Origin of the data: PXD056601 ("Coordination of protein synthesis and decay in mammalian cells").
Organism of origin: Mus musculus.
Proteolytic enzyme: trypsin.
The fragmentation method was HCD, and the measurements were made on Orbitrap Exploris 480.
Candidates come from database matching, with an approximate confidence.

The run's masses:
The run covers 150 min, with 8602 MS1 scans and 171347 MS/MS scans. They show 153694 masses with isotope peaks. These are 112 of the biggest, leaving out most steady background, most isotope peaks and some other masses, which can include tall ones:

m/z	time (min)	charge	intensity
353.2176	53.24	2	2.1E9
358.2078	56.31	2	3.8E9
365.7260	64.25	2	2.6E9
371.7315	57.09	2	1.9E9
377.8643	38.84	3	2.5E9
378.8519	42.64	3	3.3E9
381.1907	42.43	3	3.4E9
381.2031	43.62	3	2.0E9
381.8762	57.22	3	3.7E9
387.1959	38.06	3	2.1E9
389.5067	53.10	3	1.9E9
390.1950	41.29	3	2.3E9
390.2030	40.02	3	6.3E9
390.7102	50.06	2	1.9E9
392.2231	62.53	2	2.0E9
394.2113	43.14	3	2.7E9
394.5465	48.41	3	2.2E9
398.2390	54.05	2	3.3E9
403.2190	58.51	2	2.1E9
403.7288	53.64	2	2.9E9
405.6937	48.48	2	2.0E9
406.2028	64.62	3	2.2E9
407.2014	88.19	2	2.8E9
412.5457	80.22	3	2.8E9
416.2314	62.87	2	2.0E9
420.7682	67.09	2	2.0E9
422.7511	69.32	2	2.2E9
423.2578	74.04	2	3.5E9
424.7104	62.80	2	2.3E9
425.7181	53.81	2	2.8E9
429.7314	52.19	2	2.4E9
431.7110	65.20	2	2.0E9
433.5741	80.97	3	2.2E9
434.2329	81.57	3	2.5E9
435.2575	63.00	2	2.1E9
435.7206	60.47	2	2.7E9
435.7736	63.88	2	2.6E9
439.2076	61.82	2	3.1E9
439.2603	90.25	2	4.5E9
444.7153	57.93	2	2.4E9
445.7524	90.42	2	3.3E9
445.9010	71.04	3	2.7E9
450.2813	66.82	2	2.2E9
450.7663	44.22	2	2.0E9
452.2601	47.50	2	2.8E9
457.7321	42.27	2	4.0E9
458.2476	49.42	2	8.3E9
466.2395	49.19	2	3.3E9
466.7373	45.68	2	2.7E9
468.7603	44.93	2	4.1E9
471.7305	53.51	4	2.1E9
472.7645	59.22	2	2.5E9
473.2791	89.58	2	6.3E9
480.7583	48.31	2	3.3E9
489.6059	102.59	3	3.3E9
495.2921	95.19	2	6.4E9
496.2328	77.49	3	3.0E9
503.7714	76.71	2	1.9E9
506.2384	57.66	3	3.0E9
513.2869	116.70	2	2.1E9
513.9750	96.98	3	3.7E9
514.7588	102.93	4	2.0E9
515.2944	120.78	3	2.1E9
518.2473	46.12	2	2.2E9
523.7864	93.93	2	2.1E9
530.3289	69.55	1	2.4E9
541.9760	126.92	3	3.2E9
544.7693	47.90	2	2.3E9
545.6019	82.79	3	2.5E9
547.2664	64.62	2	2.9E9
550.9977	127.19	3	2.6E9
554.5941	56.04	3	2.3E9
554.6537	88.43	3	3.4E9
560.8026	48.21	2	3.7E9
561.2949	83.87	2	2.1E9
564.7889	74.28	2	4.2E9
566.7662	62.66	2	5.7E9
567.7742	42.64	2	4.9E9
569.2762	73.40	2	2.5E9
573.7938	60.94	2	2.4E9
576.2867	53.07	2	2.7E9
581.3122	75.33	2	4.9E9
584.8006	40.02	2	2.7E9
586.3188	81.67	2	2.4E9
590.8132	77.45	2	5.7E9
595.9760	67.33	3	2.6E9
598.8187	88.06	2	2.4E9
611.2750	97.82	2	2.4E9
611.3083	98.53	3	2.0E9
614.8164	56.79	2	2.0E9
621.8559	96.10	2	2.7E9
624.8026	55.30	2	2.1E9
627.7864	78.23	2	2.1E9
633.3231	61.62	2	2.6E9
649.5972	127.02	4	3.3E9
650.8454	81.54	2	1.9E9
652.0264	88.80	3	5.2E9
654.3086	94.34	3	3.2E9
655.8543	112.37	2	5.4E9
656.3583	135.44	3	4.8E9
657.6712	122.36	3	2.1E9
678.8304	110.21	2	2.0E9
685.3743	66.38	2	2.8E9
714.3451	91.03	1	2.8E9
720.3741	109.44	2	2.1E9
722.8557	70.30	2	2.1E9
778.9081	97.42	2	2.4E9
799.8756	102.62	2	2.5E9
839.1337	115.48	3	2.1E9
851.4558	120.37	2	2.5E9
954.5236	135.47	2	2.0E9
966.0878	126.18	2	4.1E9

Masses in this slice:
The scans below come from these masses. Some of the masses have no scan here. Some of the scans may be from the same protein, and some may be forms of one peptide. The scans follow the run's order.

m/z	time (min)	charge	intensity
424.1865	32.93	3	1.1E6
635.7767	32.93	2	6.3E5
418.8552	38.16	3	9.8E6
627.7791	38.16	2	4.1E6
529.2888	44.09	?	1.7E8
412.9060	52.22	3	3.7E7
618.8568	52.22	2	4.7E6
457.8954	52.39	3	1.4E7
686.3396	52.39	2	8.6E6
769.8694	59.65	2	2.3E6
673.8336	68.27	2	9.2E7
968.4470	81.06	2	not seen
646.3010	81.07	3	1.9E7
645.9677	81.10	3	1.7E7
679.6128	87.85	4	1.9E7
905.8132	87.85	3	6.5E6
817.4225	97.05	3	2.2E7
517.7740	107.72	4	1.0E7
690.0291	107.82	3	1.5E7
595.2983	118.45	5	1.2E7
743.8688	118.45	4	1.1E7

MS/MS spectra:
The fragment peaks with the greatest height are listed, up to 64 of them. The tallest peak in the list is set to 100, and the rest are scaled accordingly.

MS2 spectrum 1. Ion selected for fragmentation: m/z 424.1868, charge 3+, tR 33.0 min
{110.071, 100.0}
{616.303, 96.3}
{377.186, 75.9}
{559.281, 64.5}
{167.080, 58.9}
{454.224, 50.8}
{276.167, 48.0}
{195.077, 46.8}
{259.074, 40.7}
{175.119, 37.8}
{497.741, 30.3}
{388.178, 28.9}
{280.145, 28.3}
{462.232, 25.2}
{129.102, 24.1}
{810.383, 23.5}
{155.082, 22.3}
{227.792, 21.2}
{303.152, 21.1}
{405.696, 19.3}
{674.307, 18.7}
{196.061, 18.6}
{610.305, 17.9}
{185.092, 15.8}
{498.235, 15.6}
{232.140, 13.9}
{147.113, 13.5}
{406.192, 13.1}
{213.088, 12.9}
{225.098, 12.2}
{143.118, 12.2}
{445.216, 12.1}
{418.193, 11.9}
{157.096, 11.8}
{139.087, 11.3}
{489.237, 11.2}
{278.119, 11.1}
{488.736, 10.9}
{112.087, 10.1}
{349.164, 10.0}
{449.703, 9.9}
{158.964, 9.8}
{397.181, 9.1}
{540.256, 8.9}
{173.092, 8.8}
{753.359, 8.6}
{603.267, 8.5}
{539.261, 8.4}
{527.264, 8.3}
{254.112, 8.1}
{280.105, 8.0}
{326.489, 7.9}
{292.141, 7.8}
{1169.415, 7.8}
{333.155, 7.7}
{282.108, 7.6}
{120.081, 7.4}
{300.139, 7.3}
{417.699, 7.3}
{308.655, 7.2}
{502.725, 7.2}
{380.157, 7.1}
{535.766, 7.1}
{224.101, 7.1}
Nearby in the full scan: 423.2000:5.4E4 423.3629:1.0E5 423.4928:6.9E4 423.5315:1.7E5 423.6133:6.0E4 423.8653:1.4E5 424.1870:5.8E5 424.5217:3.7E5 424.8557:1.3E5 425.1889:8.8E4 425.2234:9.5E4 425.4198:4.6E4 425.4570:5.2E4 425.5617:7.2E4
Marked peaks:
m/z 175.119: y1 +R
m/z 276.167: y2 +T
m/z 462.232: y4 +GE
m/z 559.281: y5 +P
m/z 280.145: y5^2
m/z 616.303: y6 +G
m/z 308.655: y6^2
m/z 753.359: y7 +H
m/z 377.186: y7^2
m/z 810.383: y8 +G
m/z 405.696: y8^2
m/z 454.224: y9^2 +P
m/z 303.152: y9^3
m/z 497.741: y10^2 +S
m/z 388.178: y3-NH3
m/z 300.139: y6-NH3^2
m/z 397.181: y8-NH3^2
m/z 445.216: y9-H2O^2
m/z 488.736: y10-H2O^2
m/z 213.088: b2-CH4SO
m/z 259.074: b2-H2O
m/z 155.082: internal-PG
m/z 157.096: internal-SP-CO
m/z 167.080: internal-SP-H2O
m/z 185.092: internal-SP
m/z 292.141: internal-PGH
m/z 349.164: internal-PGHG
m/z 110.071: immonium H
m/z 112.087: immonium R-NH3
m/z 489.237: y10-H2O^2+i
Top hit: EM(+15.99)SPGHGPGETR (confident)
Protein: Band 4.1-like protein 2 (Epb41l2, O70318)

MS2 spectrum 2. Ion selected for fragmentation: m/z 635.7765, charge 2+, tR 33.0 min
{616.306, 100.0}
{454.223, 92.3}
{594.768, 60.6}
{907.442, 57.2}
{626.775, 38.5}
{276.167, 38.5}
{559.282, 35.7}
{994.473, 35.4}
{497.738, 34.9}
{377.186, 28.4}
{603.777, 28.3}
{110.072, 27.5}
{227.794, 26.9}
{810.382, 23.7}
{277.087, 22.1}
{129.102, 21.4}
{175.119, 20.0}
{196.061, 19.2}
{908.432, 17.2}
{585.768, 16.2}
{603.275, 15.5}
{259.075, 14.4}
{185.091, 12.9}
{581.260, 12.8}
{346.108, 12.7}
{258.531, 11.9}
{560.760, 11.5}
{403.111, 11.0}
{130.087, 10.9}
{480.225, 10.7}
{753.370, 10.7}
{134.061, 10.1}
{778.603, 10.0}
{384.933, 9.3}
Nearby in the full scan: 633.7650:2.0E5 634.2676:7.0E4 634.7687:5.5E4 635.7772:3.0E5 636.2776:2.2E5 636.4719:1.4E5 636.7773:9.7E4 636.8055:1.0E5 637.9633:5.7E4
Same neutral mass as scan 1, at another charge and at about the same time. Shared peaks include that scan's y2, y5, y6, y7, y7^2, y8, y9^2 and y10^2.
Marked peaks:
m/z 175.119: y1 +R
m/z 276.167: y2 +T
m/z 559.282: y5 +PGE
m/z 616.306: y6 +G
m/z 753.370: y7 +H
m/z 377.186: y7^2
m/z 810.382: y8 +G
m/z 907.442: y9 +P
m/z 454.223: y9^2
m/z 994.473: y10 +S
m/z 497.738: y10^2
m/z 277.087: b2 +EM(+15.99)
m/z 259.075: b2-H2O
m/z 346.108: b3-H2O
m/z 603.777: parent-CH4SO^2
m/z 626.775: parent-H2O^2
m/z 185.091: internal-SP
m/z 110.072: immonium H
Top hit: EM(+15.99)SPGHGPGETR (confident)
Protein: Band 4.1-like protein 2 (Epb41l2, O70318)

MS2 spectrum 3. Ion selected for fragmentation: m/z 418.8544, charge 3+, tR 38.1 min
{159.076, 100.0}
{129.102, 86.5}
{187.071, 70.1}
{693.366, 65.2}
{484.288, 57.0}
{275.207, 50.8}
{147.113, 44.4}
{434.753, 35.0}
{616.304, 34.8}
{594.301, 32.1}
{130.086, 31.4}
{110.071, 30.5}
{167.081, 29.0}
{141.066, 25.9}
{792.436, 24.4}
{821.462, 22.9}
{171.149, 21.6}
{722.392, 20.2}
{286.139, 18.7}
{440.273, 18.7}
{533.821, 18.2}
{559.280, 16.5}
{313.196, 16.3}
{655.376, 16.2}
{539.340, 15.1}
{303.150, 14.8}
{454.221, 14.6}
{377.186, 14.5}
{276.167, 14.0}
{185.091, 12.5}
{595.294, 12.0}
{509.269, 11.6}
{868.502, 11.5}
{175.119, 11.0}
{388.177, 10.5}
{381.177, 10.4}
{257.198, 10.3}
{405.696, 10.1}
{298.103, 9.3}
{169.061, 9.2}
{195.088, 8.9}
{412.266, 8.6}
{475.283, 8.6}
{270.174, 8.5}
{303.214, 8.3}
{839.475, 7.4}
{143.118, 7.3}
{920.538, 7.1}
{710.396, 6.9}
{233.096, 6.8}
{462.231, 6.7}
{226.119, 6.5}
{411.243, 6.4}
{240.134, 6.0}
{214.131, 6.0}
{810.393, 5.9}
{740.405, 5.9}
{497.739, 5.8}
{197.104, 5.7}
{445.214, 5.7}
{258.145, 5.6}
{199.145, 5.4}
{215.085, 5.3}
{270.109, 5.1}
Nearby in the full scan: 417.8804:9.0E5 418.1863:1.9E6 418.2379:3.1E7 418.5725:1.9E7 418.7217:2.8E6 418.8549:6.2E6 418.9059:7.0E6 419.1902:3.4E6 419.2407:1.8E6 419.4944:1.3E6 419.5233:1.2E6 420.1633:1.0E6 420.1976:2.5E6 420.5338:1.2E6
Relative to scan 2, this peptide measures about 16.00 Da lighter. Recurring here: that scan's y1, y2, y5, y6, y7^2, y9^2 and y10^2.
Marked peaks:
m/z 175.119: y1 +R
m/z 276.167: y2 +T
m/z 462.231: y4 +GE
m/z 559.280: y5 +P
m/z 616.304: y6 +G
m/z 377.186: y7^2 +H
m/z 405.696: y8^2 +G
m/z 454.221: y9^2 +P
m/z 303.150: y9^3
m/z 497.739: y10^2 +S
m/z 445.214: y9-H2O^2
m/z 233.096: a2
m/z 110.071: immonium H
Top hit: EMSPGHGPGETR (confident)
Protein: Band 4.1-like protein 2 (Epb41l2, O70318)
Apparently also in the isolation window: DAVVGRPPADKK (3+), giving y1 147.113, b2 187.071, y2 275.207, b3 286.139, y6 655.376, b8 792.436, y8 868.502

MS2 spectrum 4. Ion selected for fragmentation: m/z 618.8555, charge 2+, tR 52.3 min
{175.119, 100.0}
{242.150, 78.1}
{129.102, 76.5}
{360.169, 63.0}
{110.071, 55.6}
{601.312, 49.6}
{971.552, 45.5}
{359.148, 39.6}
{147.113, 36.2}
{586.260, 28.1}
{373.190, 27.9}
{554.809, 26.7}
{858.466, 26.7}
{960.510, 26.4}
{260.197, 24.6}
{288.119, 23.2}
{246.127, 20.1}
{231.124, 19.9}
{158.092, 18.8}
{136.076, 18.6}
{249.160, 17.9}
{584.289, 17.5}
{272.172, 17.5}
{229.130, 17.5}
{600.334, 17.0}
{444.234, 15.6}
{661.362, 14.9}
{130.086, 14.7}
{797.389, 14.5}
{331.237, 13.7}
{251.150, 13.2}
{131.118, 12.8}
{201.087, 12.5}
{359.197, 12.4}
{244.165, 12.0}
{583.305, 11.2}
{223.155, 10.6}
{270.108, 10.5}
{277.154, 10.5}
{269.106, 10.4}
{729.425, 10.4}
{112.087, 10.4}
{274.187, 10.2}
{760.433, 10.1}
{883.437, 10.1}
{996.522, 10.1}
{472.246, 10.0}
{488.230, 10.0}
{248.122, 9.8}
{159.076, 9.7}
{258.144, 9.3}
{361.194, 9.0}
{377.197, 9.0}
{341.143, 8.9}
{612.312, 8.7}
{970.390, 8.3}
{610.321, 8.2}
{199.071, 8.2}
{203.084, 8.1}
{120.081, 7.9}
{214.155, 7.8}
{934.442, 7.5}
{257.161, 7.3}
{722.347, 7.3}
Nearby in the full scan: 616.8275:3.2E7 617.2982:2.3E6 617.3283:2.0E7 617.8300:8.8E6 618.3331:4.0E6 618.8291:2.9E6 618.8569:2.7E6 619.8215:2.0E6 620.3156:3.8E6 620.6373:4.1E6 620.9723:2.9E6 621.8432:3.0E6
Marked peaks:
m/z 175.119: y1 +R
m/z 274.187: y2 +V
m/z 729.425: y6
m/z 858.466: y7 +E
m/z 971.552: y8 +L
m/z 554.809: y9^2 +H
m/z 158.092: y1-NH3
m/z 257.161: y2-NH3
m/z 110.071: immonium H
m/z 112.087: immonium R-NH3
Top hit: KHLEVQVEVR (confident)
Protein: Band 4.1-like protein 2 (Epb41l2, O70318)

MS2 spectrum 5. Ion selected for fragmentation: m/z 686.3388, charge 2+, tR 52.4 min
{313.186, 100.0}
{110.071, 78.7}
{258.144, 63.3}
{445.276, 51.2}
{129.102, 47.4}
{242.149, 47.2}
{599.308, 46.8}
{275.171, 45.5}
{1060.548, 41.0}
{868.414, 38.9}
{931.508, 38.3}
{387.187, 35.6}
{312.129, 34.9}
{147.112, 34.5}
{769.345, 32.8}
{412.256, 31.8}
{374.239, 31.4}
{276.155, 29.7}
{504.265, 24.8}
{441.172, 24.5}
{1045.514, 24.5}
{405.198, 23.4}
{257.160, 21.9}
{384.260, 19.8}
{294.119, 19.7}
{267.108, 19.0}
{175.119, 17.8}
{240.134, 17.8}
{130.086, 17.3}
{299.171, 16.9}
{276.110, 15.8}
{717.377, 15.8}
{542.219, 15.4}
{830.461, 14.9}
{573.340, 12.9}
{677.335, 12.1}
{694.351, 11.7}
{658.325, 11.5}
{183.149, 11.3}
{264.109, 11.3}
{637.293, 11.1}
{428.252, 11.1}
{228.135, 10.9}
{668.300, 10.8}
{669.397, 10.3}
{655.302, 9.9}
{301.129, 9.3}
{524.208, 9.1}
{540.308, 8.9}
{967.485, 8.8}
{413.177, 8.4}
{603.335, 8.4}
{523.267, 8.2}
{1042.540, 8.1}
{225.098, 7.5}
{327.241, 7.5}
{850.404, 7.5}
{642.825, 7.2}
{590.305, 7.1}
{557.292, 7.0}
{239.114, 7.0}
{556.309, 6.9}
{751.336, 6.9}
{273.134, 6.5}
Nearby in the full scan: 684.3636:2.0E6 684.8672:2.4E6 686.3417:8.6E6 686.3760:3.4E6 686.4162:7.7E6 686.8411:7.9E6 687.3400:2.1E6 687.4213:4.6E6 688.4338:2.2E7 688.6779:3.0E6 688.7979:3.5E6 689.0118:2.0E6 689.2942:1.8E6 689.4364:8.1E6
Marked peaks:
m/z 147.112: y1 +K
m/z 276.155: y2 +E
m/z 405.198: y3 +E
m/z 504.265: y4 +V
m/z 603.335: y5 +V
m/z 717.377: y6 +N
m/z 830.461: y7 +L
m/z 931.508: y8 +T
m/z 1060.548: y9 +E
m/z 599.308: y10^2 +H
m/z 642.825: y11^2 +S
m/z 312.129: b3 +SSH
m/z 441.172: b4 +E
m/z 542.219: b5 +T
m/z 655.302: b6 +L
m/z 769.345: b7 +N
m/z 868.414: b8 +V
m/z 967.485: b9 +V
m/z 129.102: y1-H2O
m/z 130.086: y1-NH3
m/z 258.144: y2-H2O
m/z 387.187: y3-H2O
m/z 1042.540: y9-H2O
m/z 590.305: y10-H2O^2
m/z 294.119: b3-H2O
m/z 524.208: b5-H2O
m/z 637.293: b6-H2O
m/z 751.336: b7-H2O
m/z 850.404: b8-H2O
m/z 413.177: a4
m/z 677.335: parent-H2O^2
m/z 225.098: internal-SH
m/z 228.135: internal-LN
m/z 239.114: internal-HE-CO
m/z 267.108: internal-HE
m/z 313.186: internal-NVV
m/z 428.252: internal-TLNV
m/z 110.071: immonium H
Top hit: SSHETLNVVEEK (confident)
Protein: Band 4.1-like protein 2 (Epb41l2, O70318)

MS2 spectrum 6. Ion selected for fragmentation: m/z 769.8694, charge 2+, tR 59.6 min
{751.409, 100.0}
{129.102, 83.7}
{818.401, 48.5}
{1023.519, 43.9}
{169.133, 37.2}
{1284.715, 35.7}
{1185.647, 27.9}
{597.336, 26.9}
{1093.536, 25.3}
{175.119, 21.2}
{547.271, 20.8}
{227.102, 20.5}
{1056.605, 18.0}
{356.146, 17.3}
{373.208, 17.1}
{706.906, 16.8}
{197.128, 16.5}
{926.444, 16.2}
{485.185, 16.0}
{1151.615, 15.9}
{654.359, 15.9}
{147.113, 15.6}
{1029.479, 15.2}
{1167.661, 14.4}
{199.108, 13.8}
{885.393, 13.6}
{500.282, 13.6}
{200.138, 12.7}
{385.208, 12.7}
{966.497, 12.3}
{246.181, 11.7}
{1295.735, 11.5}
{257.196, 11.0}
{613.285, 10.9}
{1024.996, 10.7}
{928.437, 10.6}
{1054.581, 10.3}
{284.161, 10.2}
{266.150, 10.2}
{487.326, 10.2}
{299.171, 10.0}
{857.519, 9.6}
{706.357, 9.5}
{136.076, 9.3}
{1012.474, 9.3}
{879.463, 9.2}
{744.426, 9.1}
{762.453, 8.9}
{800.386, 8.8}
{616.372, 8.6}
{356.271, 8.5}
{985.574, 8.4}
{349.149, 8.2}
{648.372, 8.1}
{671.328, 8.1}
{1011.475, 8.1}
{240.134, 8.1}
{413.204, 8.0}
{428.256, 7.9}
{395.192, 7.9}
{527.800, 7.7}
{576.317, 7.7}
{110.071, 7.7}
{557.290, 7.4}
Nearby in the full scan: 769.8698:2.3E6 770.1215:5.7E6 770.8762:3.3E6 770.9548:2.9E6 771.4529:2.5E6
Marked peaks:
m/z 175.119: y1 +R
m/z 500.282: y4 +PVE
m/z 597.336: y5 +P
m/z 654.359: y6 +G
m/z 751.409: y7 +P
m/z 879.463: y8 +Q
m/z 966.497: y9 +S
m/z 1023.519: y10 +G
m/z 1151.615: y11 +K
m/z 576.317: y11^2
m/z 885.393: b8
Top hit: EEEKGSQPGPPVER (confident)
Protein: Band 4.1-like protein 2 (Epb41l2, O70318)

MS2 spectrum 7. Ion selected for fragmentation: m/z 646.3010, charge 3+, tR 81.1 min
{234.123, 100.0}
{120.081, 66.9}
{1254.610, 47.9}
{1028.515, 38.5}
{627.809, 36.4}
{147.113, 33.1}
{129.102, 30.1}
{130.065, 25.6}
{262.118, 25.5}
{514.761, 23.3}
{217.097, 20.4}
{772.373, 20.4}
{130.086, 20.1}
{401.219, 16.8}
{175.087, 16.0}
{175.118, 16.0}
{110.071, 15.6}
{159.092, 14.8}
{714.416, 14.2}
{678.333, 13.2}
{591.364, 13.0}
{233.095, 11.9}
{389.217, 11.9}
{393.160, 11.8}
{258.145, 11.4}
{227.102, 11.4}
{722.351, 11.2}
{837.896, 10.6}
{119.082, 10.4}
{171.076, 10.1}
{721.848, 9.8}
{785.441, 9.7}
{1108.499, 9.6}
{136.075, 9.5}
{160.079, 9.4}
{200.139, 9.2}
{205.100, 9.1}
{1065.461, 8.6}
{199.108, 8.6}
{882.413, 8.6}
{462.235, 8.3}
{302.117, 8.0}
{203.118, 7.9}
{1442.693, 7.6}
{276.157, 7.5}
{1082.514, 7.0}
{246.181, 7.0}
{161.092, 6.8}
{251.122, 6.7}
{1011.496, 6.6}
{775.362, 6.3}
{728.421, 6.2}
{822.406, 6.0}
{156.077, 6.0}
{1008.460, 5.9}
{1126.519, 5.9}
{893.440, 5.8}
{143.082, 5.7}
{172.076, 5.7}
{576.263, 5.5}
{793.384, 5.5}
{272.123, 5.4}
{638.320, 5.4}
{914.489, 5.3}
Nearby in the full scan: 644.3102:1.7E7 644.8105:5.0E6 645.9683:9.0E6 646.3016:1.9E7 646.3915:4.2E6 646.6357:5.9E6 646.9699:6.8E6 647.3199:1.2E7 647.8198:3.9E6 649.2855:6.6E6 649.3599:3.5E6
Marked peaks:
m/z 147.113: y1 +K
m/z 276.157: y2 +E
m/z 462.235: y3 +W
m/z 775.362: y6 +PSE
m/z 1028.515: y8 +PR
m/z 514.761: y8^2
m/z 1254.610: y10 +PE
m/z 627.809: y10^2
m/z 678.333: y11^2 +T
m/z 1442.693: y12 +S
m/z 721.848: y12^2
m/z 772.373: y13^2 +T
m/z 837.896: y14^2 +M
m/z 262.118: b2 +NF
m/z 393.160: b3 +M
m/z 129.102: y1-H2O
m/z 130.086: y1-NH3
m/z 258.145: y2-H2O
m/z 1011.496: y8-NH3
m/z 234.123: a2
m/z 199.108: internal-TP
m/z 205.100: internal-MT-CO
m/z 227.102: internal-PE
m/z 233.095: internal-MT
m/z 120.081: immonium F
m/z 159.092: immonium W
m/z 722.351: y12^2+i
Top hit: NFMTSTPEPRPSEWEK via the M+1 peak (confident)
Protein: a variant or close relative of Band 4.1-like protein 2 (Epb41l2, O70318)

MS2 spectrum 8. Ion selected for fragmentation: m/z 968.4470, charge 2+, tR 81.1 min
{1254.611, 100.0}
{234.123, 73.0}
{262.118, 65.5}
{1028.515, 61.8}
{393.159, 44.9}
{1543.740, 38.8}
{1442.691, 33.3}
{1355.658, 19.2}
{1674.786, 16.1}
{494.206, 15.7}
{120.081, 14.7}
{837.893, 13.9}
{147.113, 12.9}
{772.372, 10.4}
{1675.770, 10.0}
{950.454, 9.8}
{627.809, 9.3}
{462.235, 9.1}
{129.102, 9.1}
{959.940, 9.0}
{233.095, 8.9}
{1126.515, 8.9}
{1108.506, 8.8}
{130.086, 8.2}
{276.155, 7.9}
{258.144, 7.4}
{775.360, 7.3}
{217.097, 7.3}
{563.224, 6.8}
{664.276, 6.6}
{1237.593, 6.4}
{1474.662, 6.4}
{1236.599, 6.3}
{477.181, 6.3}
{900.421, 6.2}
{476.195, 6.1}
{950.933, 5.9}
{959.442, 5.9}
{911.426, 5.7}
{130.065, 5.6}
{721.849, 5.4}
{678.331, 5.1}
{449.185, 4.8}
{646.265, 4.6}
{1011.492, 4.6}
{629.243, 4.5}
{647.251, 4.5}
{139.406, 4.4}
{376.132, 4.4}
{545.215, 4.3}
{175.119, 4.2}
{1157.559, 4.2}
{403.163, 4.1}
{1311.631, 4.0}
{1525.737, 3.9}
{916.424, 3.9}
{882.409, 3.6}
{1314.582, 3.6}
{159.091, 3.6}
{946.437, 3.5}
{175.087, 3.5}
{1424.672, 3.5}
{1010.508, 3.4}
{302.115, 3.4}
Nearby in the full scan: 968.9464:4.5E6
Marked peaks:
m/z 147.113: y1 +K
m/z 276.155: y2 +E
m/z 462.235: y3 +W
m/z 775.360: y6 +PSE
m/z 1028.515: y8 +PR
m/z 1157.559: y9 +E
m/z 1254.611: y10 +P
m/z 627.809: y10^2
m/z 1355.658: y11 +T
m/z 678.331: y11^2
m/z 1442.691: y12 +S
m/z 721.849: y12^2
m/z 1543.740: y13 +T
m/z 772.372: y13^2
m/z 1674.786: y14 +M
m/z 837.893: y14^2
m/z 911.426: y15^2 +F
m/z 262.118: b2 +NF
m/z 393.159: b3 +M
m/z 494.206: b4 +T
m/z 1474.662: b13
m/z 129.102: y1-H2O
m/z 130.086: y1-NH3
m/z 258.144: y2-H2O
m/z 1010.508: y8-H2O
m/z 1011.492: y8-NH3
m/z 1236.599: y10-H2O
m/z 1237.593: y10-NH3
m/z 1424.672: y12-H2O
m/z 1525.737: y13-H2O
m/z 376.132: b3-NH3
m/z 476.195: b4-H2O
m/z 477.181: b4-NH3
m/z 563.224: b5-H2O
m/z 664.276: b6-H2O
m/z 234.123: a2
m/z 959.442: parent-H2O^2
m/z 959.940: parent-NH3^2
m/z 233.095: internal-MT
m/z 403.163: internal-SEW
m/z 120.081: immonium F
m/z 159.091: immonium W
Top hit: NFMTSTPEPRPSEWEK (confident)
Protein: a variant or close relative of Band 4.1-like protein 2 (Epb41l2, O70318)

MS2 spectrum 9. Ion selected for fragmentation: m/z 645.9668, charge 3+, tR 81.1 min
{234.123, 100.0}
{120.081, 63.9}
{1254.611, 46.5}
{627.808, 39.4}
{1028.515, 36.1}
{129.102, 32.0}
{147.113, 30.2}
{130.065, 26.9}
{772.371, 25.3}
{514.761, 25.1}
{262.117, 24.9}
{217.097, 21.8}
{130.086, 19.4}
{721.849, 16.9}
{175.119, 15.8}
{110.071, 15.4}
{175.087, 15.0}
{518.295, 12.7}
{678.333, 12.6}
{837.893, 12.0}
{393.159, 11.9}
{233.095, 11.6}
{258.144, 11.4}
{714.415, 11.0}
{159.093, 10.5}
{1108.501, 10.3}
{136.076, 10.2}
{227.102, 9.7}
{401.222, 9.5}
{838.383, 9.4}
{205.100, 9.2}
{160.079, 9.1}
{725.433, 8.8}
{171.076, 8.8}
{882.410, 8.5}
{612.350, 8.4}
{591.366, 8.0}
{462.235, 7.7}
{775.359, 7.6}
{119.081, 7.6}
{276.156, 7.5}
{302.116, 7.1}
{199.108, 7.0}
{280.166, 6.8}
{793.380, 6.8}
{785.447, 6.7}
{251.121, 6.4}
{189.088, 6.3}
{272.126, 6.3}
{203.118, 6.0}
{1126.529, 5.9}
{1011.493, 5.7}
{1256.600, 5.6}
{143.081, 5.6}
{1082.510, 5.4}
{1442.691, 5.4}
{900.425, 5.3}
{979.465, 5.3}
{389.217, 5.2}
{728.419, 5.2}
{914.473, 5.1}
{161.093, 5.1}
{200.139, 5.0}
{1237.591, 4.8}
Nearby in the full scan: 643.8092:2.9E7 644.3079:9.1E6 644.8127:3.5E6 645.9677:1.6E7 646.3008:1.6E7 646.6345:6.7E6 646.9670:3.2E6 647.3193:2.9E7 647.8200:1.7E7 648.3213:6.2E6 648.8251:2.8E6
The same neutral mass as scan 8, at another charge and at about the same time. The peaks in common include that scan's y8, y10, y10^2, y11^2, y12, y12^2, y13^2 and y14^2.
Marked peaks:
m/z 147.113: y1 +K
m/z 276.156: y2 +E
m/z 462.235: y3 +W
m/z 775.359: y6 +PSE
m/z 1028.515: y8 +PR
m/z 514.761: y8^2
m/z 1254.611: y10 +PE
m/z 627.808: y10^2
m/z 678.333: y11^2 +T
m/z 1442.691: y12 +S
m/z 721.849: y12^2
m/z 772.371: y13^2 +T
m/z 837.893: y14^2 +M
m/z 262.117: b2 +NF
m/z 393.159: b3 +M
m/z 129.102: y1-H2O
m/z 130.086: y1-NH3
m/z 258.144: y2-H2O
m/z 1011.493: y8-NH3
m/z 1237.591: y10-NH3
m/z 234.123: a2
m/z 161.093: internal-TS-CO
m/z 171.076: internal-TS-H2O
m/z 189.088: internal-TS
m/z 199.108: internal-TP
m/z 205.100: internal-MT-CO
m/z 227.102: internal-PE
m/z 233.095: internal-MT
m/z 120.081: immonium F
m/z 159.093: immonium W
Top hit: NFMTSTPEPRPSEWEK (confident)
Protein: a variant or close relative of Band 4.1-like protein 2 (Epb41l2, O70318)

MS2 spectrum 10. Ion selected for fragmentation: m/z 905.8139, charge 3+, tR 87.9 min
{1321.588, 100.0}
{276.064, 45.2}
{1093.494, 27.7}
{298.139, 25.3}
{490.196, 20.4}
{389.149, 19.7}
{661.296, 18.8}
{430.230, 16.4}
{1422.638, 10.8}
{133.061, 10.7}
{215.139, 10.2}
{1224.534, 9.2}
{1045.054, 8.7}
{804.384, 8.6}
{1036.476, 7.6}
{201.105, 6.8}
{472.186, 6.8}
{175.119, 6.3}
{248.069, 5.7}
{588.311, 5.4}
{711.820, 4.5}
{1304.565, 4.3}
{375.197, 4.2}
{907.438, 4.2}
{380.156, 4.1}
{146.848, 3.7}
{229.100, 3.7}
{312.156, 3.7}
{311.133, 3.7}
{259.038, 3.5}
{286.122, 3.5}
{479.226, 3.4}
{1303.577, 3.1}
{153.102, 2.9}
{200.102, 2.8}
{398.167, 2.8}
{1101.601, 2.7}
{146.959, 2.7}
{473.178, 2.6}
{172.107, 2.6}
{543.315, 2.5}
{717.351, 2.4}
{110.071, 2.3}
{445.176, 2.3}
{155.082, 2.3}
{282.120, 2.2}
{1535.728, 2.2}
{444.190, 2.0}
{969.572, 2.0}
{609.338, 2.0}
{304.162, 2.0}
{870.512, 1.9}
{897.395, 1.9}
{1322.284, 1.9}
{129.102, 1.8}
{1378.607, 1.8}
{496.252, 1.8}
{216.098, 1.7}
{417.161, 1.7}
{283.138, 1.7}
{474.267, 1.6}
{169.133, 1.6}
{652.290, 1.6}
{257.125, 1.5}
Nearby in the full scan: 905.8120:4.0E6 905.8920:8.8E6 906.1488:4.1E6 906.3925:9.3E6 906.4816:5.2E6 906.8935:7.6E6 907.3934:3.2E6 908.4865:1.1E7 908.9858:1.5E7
Marked peaks:
m/z 430.230: y4
m/z 543.315: y5 +L
m/z 870.512: y8 +AQK
m/z 969.572: y9 +V
m/z 1045.054: y19^2
m/z 1101.601: y20^2 +L
m/z 200.102: b2 +QA
m/z 257.125: b3 +G
m/z 129.102: y1-H2O
m/z 311.133: b4-NH3
m/z 398.167: b5-NH3
m/z 496.252: b6-H2O
m/z 609.338: b7-H2O
m/z 172.107: a2
m/z 110.071: immonium H
Top hit: QAGASVLPVETEAQEHVVAQKLPGEK (probable)
Protein: Band 4.1-like protein 2 (Epb41l2, O70318)
Apparently also in the isolation window: DC(+57.02)LTPMGMTSENVAER (2+), giving y1 175.119, b2 276.064, y2 304.162, y3 375.197, b3 389.149, y4 474.267, b4 490.196, y5 588.311, y6 717.351, y7 804.384, y9 1036.476, y10 1093.494, y11 1224.534, y12 1321.588, y13 1422.638, y14 1535.728

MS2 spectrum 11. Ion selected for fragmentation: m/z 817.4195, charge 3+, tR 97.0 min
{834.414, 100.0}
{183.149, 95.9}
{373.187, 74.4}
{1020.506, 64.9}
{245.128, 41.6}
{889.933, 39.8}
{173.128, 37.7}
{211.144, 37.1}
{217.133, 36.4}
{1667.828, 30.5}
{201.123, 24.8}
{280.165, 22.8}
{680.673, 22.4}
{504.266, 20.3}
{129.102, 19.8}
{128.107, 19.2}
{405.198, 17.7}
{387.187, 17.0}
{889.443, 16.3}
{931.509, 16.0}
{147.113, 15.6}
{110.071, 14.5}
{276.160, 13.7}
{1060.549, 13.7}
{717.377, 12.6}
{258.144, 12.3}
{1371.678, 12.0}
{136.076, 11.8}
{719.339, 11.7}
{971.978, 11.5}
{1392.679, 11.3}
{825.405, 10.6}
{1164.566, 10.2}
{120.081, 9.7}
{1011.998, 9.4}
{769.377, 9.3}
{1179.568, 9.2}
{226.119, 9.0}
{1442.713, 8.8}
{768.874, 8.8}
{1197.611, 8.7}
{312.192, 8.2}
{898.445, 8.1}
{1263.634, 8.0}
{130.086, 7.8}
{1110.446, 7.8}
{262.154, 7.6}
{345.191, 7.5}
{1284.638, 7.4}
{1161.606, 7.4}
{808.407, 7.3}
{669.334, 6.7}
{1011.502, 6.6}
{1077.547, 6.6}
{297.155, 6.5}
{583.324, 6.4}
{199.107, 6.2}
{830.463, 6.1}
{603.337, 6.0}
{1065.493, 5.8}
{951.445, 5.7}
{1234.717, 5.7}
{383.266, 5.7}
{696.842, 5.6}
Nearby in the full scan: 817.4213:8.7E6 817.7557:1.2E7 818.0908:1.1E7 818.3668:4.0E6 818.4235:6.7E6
Relative to scan 5, this peptide measures about 1078.57 Da heavier. The peaks in common include scan 5's y1, y3, y4, y5, y6, y7, y8 and y9.
Marked peaks:
m/z 147.113: y1 +K
m/z 405.198: y3 +EE
m/z 504.266: y4 +V
m/z 603.337: y5 +V
m/z 717.377: y6 +N
m/z 830.463: y7 +L
m/z 931.509: y8 +T
m/z 1060.549: y9 +E
m/z 1197.611: y10 +H
m/z 1284.638: y11 +S
m/z 1371.678: y12 +S
m/z 1442.713: y13 +A
m/z 1667.828: y15 +PQ
m/z 834.414: y15^2
m/z 898.445: y16^2 +Q
m/z 971.978: y17^2 +F
m/z 1020.506: y18^2 +P
m/z 201.123: b2 +VT
m/z 129.102: y1-H2O
m/z 130.086: y1-NH3
m/z 258.144: y2-H2O
m/z 387.187: y3-H2O
m/z 825.405: y15-H2O^2
m/z 889.443: y16-H2O^2
m/z 889.933: y16-NH3^2
m/z 1011.502: y18-H2O^2
m/z 1011.998: y18-NH3^2
m/z 280.165: b3-H2O
m/z 173.128: a2
m/z 183.149: internal-PL-CO
m/z 199.107: internal-TP
m/z 211.144: internal-PL
m/z 217.133: internal-PF-CO
m/z 226.119: internal-QP
m/z 245.128: internal-PF
m/z 297.155: internal-PQA
m/z 312.192: internal-TPL
m/z 373.187: internal-PFQ
m/z 583.324: internal-PLPFQ
m/z 669.334: internal-PFQPQA
m/z 110.071: immonium H
m/z 120.081: immonium F
Top hit: VTPLPFQPQASSHETLNVVEEK (confident)
Protein: Band 4.1-like protein 2 (Epb41l2, O70318)

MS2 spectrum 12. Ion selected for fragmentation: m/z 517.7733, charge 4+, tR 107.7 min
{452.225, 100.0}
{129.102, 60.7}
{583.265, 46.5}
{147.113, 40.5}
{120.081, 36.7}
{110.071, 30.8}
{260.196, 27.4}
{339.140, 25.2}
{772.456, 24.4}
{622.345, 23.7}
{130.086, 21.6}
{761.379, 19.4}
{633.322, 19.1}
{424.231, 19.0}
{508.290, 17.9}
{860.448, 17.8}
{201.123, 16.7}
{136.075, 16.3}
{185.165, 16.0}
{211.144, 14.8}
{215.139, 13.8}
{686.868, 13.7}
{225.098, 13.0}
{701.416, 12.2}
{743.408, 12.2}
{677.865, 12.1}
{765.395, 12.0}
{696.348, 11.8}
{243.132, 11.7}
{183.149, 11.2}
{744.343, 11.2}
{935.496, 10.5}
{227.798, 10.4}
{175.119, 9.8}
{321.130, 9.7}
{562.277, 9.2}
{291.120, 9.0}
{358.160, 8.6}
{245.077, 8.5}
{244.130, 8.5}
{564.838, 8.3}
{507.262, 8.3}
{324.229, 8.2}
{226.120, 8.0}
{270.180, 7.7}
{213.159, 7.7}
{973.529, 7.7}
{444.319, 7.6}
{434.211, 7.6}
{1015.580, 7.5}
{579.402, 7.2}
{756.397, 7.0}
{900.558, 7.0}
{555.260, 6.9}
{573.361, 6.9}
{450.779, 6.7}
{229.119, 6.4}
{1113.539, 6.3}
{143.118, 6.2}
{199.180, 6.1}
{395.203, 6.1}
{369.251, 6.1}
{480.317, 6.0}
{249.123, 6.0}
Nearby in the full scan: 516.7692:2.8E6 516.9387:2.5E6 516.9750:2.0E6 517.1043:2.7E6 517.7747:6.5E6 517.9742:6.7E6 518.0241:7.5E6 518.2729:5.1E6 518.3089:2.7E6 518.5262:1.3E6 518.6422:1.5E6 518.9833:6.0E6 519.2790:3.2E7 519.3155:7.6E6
Marked peaks:
m/z 147.113: y1 +K
m/z 260.196: y2 +L
m/z 444.319: y4 +AI
m/z 573.361: y5 +E
m/z 701.416: y6 +Q
m/z 772.456: y7 +A
m/z 900.558: y8 +K
m/z 450.779: y8^2
m/z 1015.580: y9 +D
m/z 508.290: y9^2
m/z 564.838: y10^2 +L
m/z 622.345: y11^2 +D
m/z 686.868: y12^2 +E
m/z 743.408: y13^2 +L
m/z 225.098: b2 +HS
m/z 339.140: b3 +N
m/z 452.225: b4 +L
m/z 583.265: b5 +M
m/z 696.348: b6 +L
m/z 129.102: y1-H2O
m/z 130.086: y1-NH3
m/z 677.865: y12-H2O^2
m/z 321.130: b3-H2O
m/z 434.211: b4-H2O
m/z 424.231: a4
m/z 201.123: internal-DL-CO
m/z 215.139: internal-LE-CO
m/z 229.119: internal-DL
m/z 243.132: internal-LE
m/z 244.130: internal-DK
m/z 245.077: internal-ED
m/z 358.160: internal-LED
m/z 110.071: immonium H
Top hit: HSNLMLEDLDKAQEAILK (confident)
Protein: Band 4.1-like protein 2 (Epb41l2, O70318)
Apparently also in the isolation window: VLGVPIIVQASQAEK (3+), giving b2 213.159, b3 270.180, b4 369.251, y6 633.322, y7 761.379, y8 860.448, y9 973.529

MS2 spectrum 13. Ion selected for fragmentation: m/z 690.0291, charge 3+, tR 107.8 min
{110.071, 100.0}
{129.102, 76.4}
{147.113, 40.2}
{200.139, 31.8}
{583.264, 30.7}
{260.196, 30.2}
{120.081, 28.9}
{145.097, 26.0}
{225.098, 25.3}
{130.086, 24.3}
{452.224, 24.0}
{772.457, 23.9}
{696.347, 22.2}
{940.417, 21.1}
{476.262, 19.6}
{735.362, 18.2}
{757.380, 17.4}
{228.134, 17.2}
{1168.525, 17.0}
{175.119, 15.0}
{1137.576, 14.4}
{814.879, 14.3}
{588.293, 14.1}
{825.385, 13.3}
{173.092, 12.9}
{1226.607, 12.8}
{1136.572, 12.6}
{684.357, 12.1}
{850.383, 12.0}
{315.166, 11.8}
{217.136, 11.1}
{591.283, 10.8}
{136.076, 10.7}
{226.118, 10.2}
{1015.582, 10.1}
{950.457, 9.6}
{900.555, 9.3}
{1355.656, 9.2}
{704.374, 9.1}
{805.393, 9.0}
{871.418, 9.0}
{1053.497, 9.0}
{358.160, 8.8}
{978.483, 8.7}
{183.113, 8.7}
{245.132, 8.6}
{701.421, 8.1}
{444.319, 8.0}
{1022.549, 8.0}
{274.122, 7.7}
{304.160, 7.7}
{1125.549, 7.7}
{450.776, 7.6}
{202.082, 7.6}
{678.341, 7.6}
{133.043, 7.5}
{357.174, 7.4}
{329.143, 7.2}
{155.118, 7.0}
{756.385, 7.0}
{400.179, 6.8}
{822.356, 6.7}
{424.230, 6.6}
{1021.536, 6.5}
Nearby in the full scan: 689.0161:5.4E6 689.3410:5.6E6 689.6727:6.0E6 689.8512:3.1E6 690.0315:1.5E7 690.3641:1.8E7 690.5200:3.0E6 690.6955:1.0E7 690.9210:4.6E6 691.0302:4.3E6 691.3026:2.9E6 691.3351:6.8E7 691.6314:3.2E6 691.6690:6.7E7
Same neutral mass as scan 12, in a different charge state and at about the same time. The peaks in common include that scan's y1, y2, y4, y6, y7, y8, y8^2 and y9.
Marked peaks:
m/z 147.113: y1 +K
m/z 260.196: y2 +L
m/z 444.319: y4 +AI
m/z 701.421: y6 +QE
m/z 772.457: y7 +A
m/z 900.555: y8 +K
m/z 450.776: y8^2
m/z 1015.582: y9 +D
m/z 225.098: b2 +HS
m/z 452.224: b4 +NL
m/z 583.264: b5 +M
m/z 696.347: b6 +L
m/z 825.385: b7 +E
m/z 940.417: b8 +D
m/z 1053.497: b9 +L
m/z 1168.525: b10 +D
m/z 129.102: y1-H2O
m/z 130.086: y1-NH3
m/z 678.341: b6-H2O
m/z 424.230: a4
m/z 684.357: parent-NH3^3
m/z 200.139: internal-KA
m/z 202.082: internal-SN
m/z 217.136: internal-LM-CO
m/z 228.134: internal-NL
m/z 245.132: internal-LM
m/z 315.166: internal-SNL
m/z 329.143: internal-AQE
m/z 358.160: internal-LED
m/z 400.179: internal-AQEA
m/z 110.071: immonium H
Top hit: HSNLMLEDLDKAQEAILK (confident)
Protein: Band 4.1-like protein 2 (Epb41l2, O70318)

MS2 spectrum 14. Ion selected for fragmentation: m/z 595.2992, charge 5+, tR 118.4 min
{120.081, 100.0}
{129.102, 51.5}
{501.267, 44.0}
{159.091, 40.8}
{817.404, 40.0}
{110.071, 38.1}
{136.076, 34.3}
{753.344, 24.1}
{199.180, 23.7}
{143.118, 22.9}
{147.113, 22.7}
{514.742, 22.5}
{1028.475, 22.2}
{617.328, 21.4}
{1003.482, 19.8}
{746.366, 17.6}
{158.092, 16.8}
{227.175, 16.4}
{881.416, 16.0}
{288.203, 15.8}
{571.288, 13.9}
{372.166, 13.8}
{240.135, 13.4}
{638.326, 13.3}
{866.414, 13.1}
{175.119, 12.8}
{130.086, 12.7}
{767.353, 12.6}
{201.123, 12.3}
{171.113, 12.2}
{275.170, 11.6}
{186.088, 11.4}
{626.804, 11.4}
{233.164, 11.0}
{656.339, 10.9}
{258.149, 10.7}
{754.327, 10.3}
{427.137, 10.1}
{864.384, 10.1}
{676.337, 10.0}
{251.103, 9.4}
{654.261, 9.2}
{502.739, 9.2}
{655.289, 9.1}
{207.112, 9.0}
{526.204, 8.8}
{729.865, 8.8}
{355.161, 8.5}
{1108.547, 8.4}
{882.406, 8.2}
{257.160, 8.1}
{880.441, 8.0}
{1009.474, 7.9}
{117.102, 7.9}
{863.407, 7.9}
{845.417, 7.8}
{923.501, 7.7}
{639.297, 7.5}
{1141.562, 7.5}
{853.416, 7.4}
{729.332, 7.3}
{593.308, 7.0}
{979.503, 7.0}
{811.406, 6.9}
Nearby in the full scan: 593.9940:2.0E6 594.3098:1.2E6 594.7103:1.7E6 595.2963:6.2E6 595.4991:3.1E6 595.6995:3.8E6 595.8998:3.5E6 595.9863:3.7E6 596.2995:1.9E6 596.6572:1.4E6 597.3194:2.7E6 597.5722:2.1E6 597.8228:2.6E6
Marked peaks:
m/z 147.113: y1 +K
m/z 275.170: y2 +Q
m/z 501.267: y4 +PE
m/z 638.326: y5 +H
m/z 881.416: y7 +QD
m/z 1028.475: y8 +F
m/z 514.742: y8^2
m/z 1141.562: y9 +L
m/z 571.288: y9^2
m/z 656.339: y11^2 +GL
m/z 729.865: y12^2 +F
m/z 811.406: y13^2 +Y
m/z 526.204: b4
m/z 639.297: b5 +L
m/z 753.344: b6 +N
m/z 866.414: b7 +L
m/z 979.503: b8 +L
m/z 1108.547: b9 +E
m/z 676.337: b11^2 +KD
m/z 129.102: y1-H2O
m/z 130.086: y1-NH3
m/z 257.160: y2-H2O
m/z 258.149: y2-NH3
m/z 863.407: y7-H2O
m/z 864.384: y7-NH3
m/z 143.118: internal-GL-CO
m/z 171.113: internal-GL
m/z 199.180: internal-LL-CO
m/z 227.175: internal-LL
m/z 355.161: internal-PEQ
m/z 427.137: internal-C(+57.02)EH
m/z 110.071: immonium H
m/z 120.081: immonium F
m/z 136.076: immonium Y
Top hit: VC(+57.02)EHLNLLEKDYFGLLFQDHPEQK (confident)
Protein: Band 4.1-like protein 2 (Epb41l2, O70318)

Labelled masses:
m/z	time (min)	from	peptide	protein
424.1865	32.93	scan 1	EM(+15.99)SPGHGPGETR	Epb41l2
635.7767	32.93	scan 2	EM(+15.99)SPGHGPGETR	Epb41l2
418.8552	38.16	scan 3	EMSPGHGPGETR	Epb41l2
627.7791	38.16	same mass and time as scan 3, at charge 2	EMSPGHGPGETR	Epb41l2
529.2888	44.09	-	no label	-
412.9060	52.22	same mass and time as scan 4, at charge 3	KHLEVQVEVR	Epb41l2
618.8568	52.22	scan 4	KHLEVQVEVR	Epb41l2
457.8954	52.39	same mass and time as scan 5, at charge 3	SSHETLNVVEEK	Epb41l2
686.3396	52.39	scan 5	SSHETLNVVEEK	Epb41l2
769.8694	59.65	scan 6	EEEKGSQPGPPVER	Epb41l2
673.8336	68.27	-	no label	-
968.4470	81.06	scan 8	NFMTSTPEPRPSEWEK	a variant or close relative of Epb41l2
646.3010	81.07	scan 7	NFMTSTPEPRPSEWEK via the M+1 peak	a variant or close relative of Epb41l2
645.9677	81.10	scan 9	NFMTSTPEPRPSEWEK	a variant or close relative of Epb41l2
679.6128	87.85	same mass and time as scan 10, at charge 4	QAGASVLPVETEAQEHVVAQKLPGEK	Epb41l2
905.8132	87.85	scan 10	QAGASVLPVETEAQEHVVAQKLPGEK	Epb41l2
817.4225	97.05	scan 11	VTPLPFQPQASSHETLNVVEEK	Epb41l2
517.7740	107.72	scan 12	HSNLMLEDLDKAQEAILK	Epb41l2
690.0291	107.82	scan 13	HSNLMLEDLDKAQEAILK	Epb41l2
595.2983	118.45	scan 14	VC(+57.02)EHLNLLEKDYFGLLFQDHPEQK	Epb41l2
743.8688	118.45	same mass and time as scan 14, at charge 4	VC(+57.02)EHLNLLEKDYFGLLFQDHPEQK	Epb41l2

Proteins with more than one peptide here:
- Scans 1, 2, 3, 4, 5, 6, 7, 8, 9, 10, 11, 12, 13 and 14: 9 peptides of Band 4.1-like protein 2 (Epb41l2, O70318) or of its close relatives.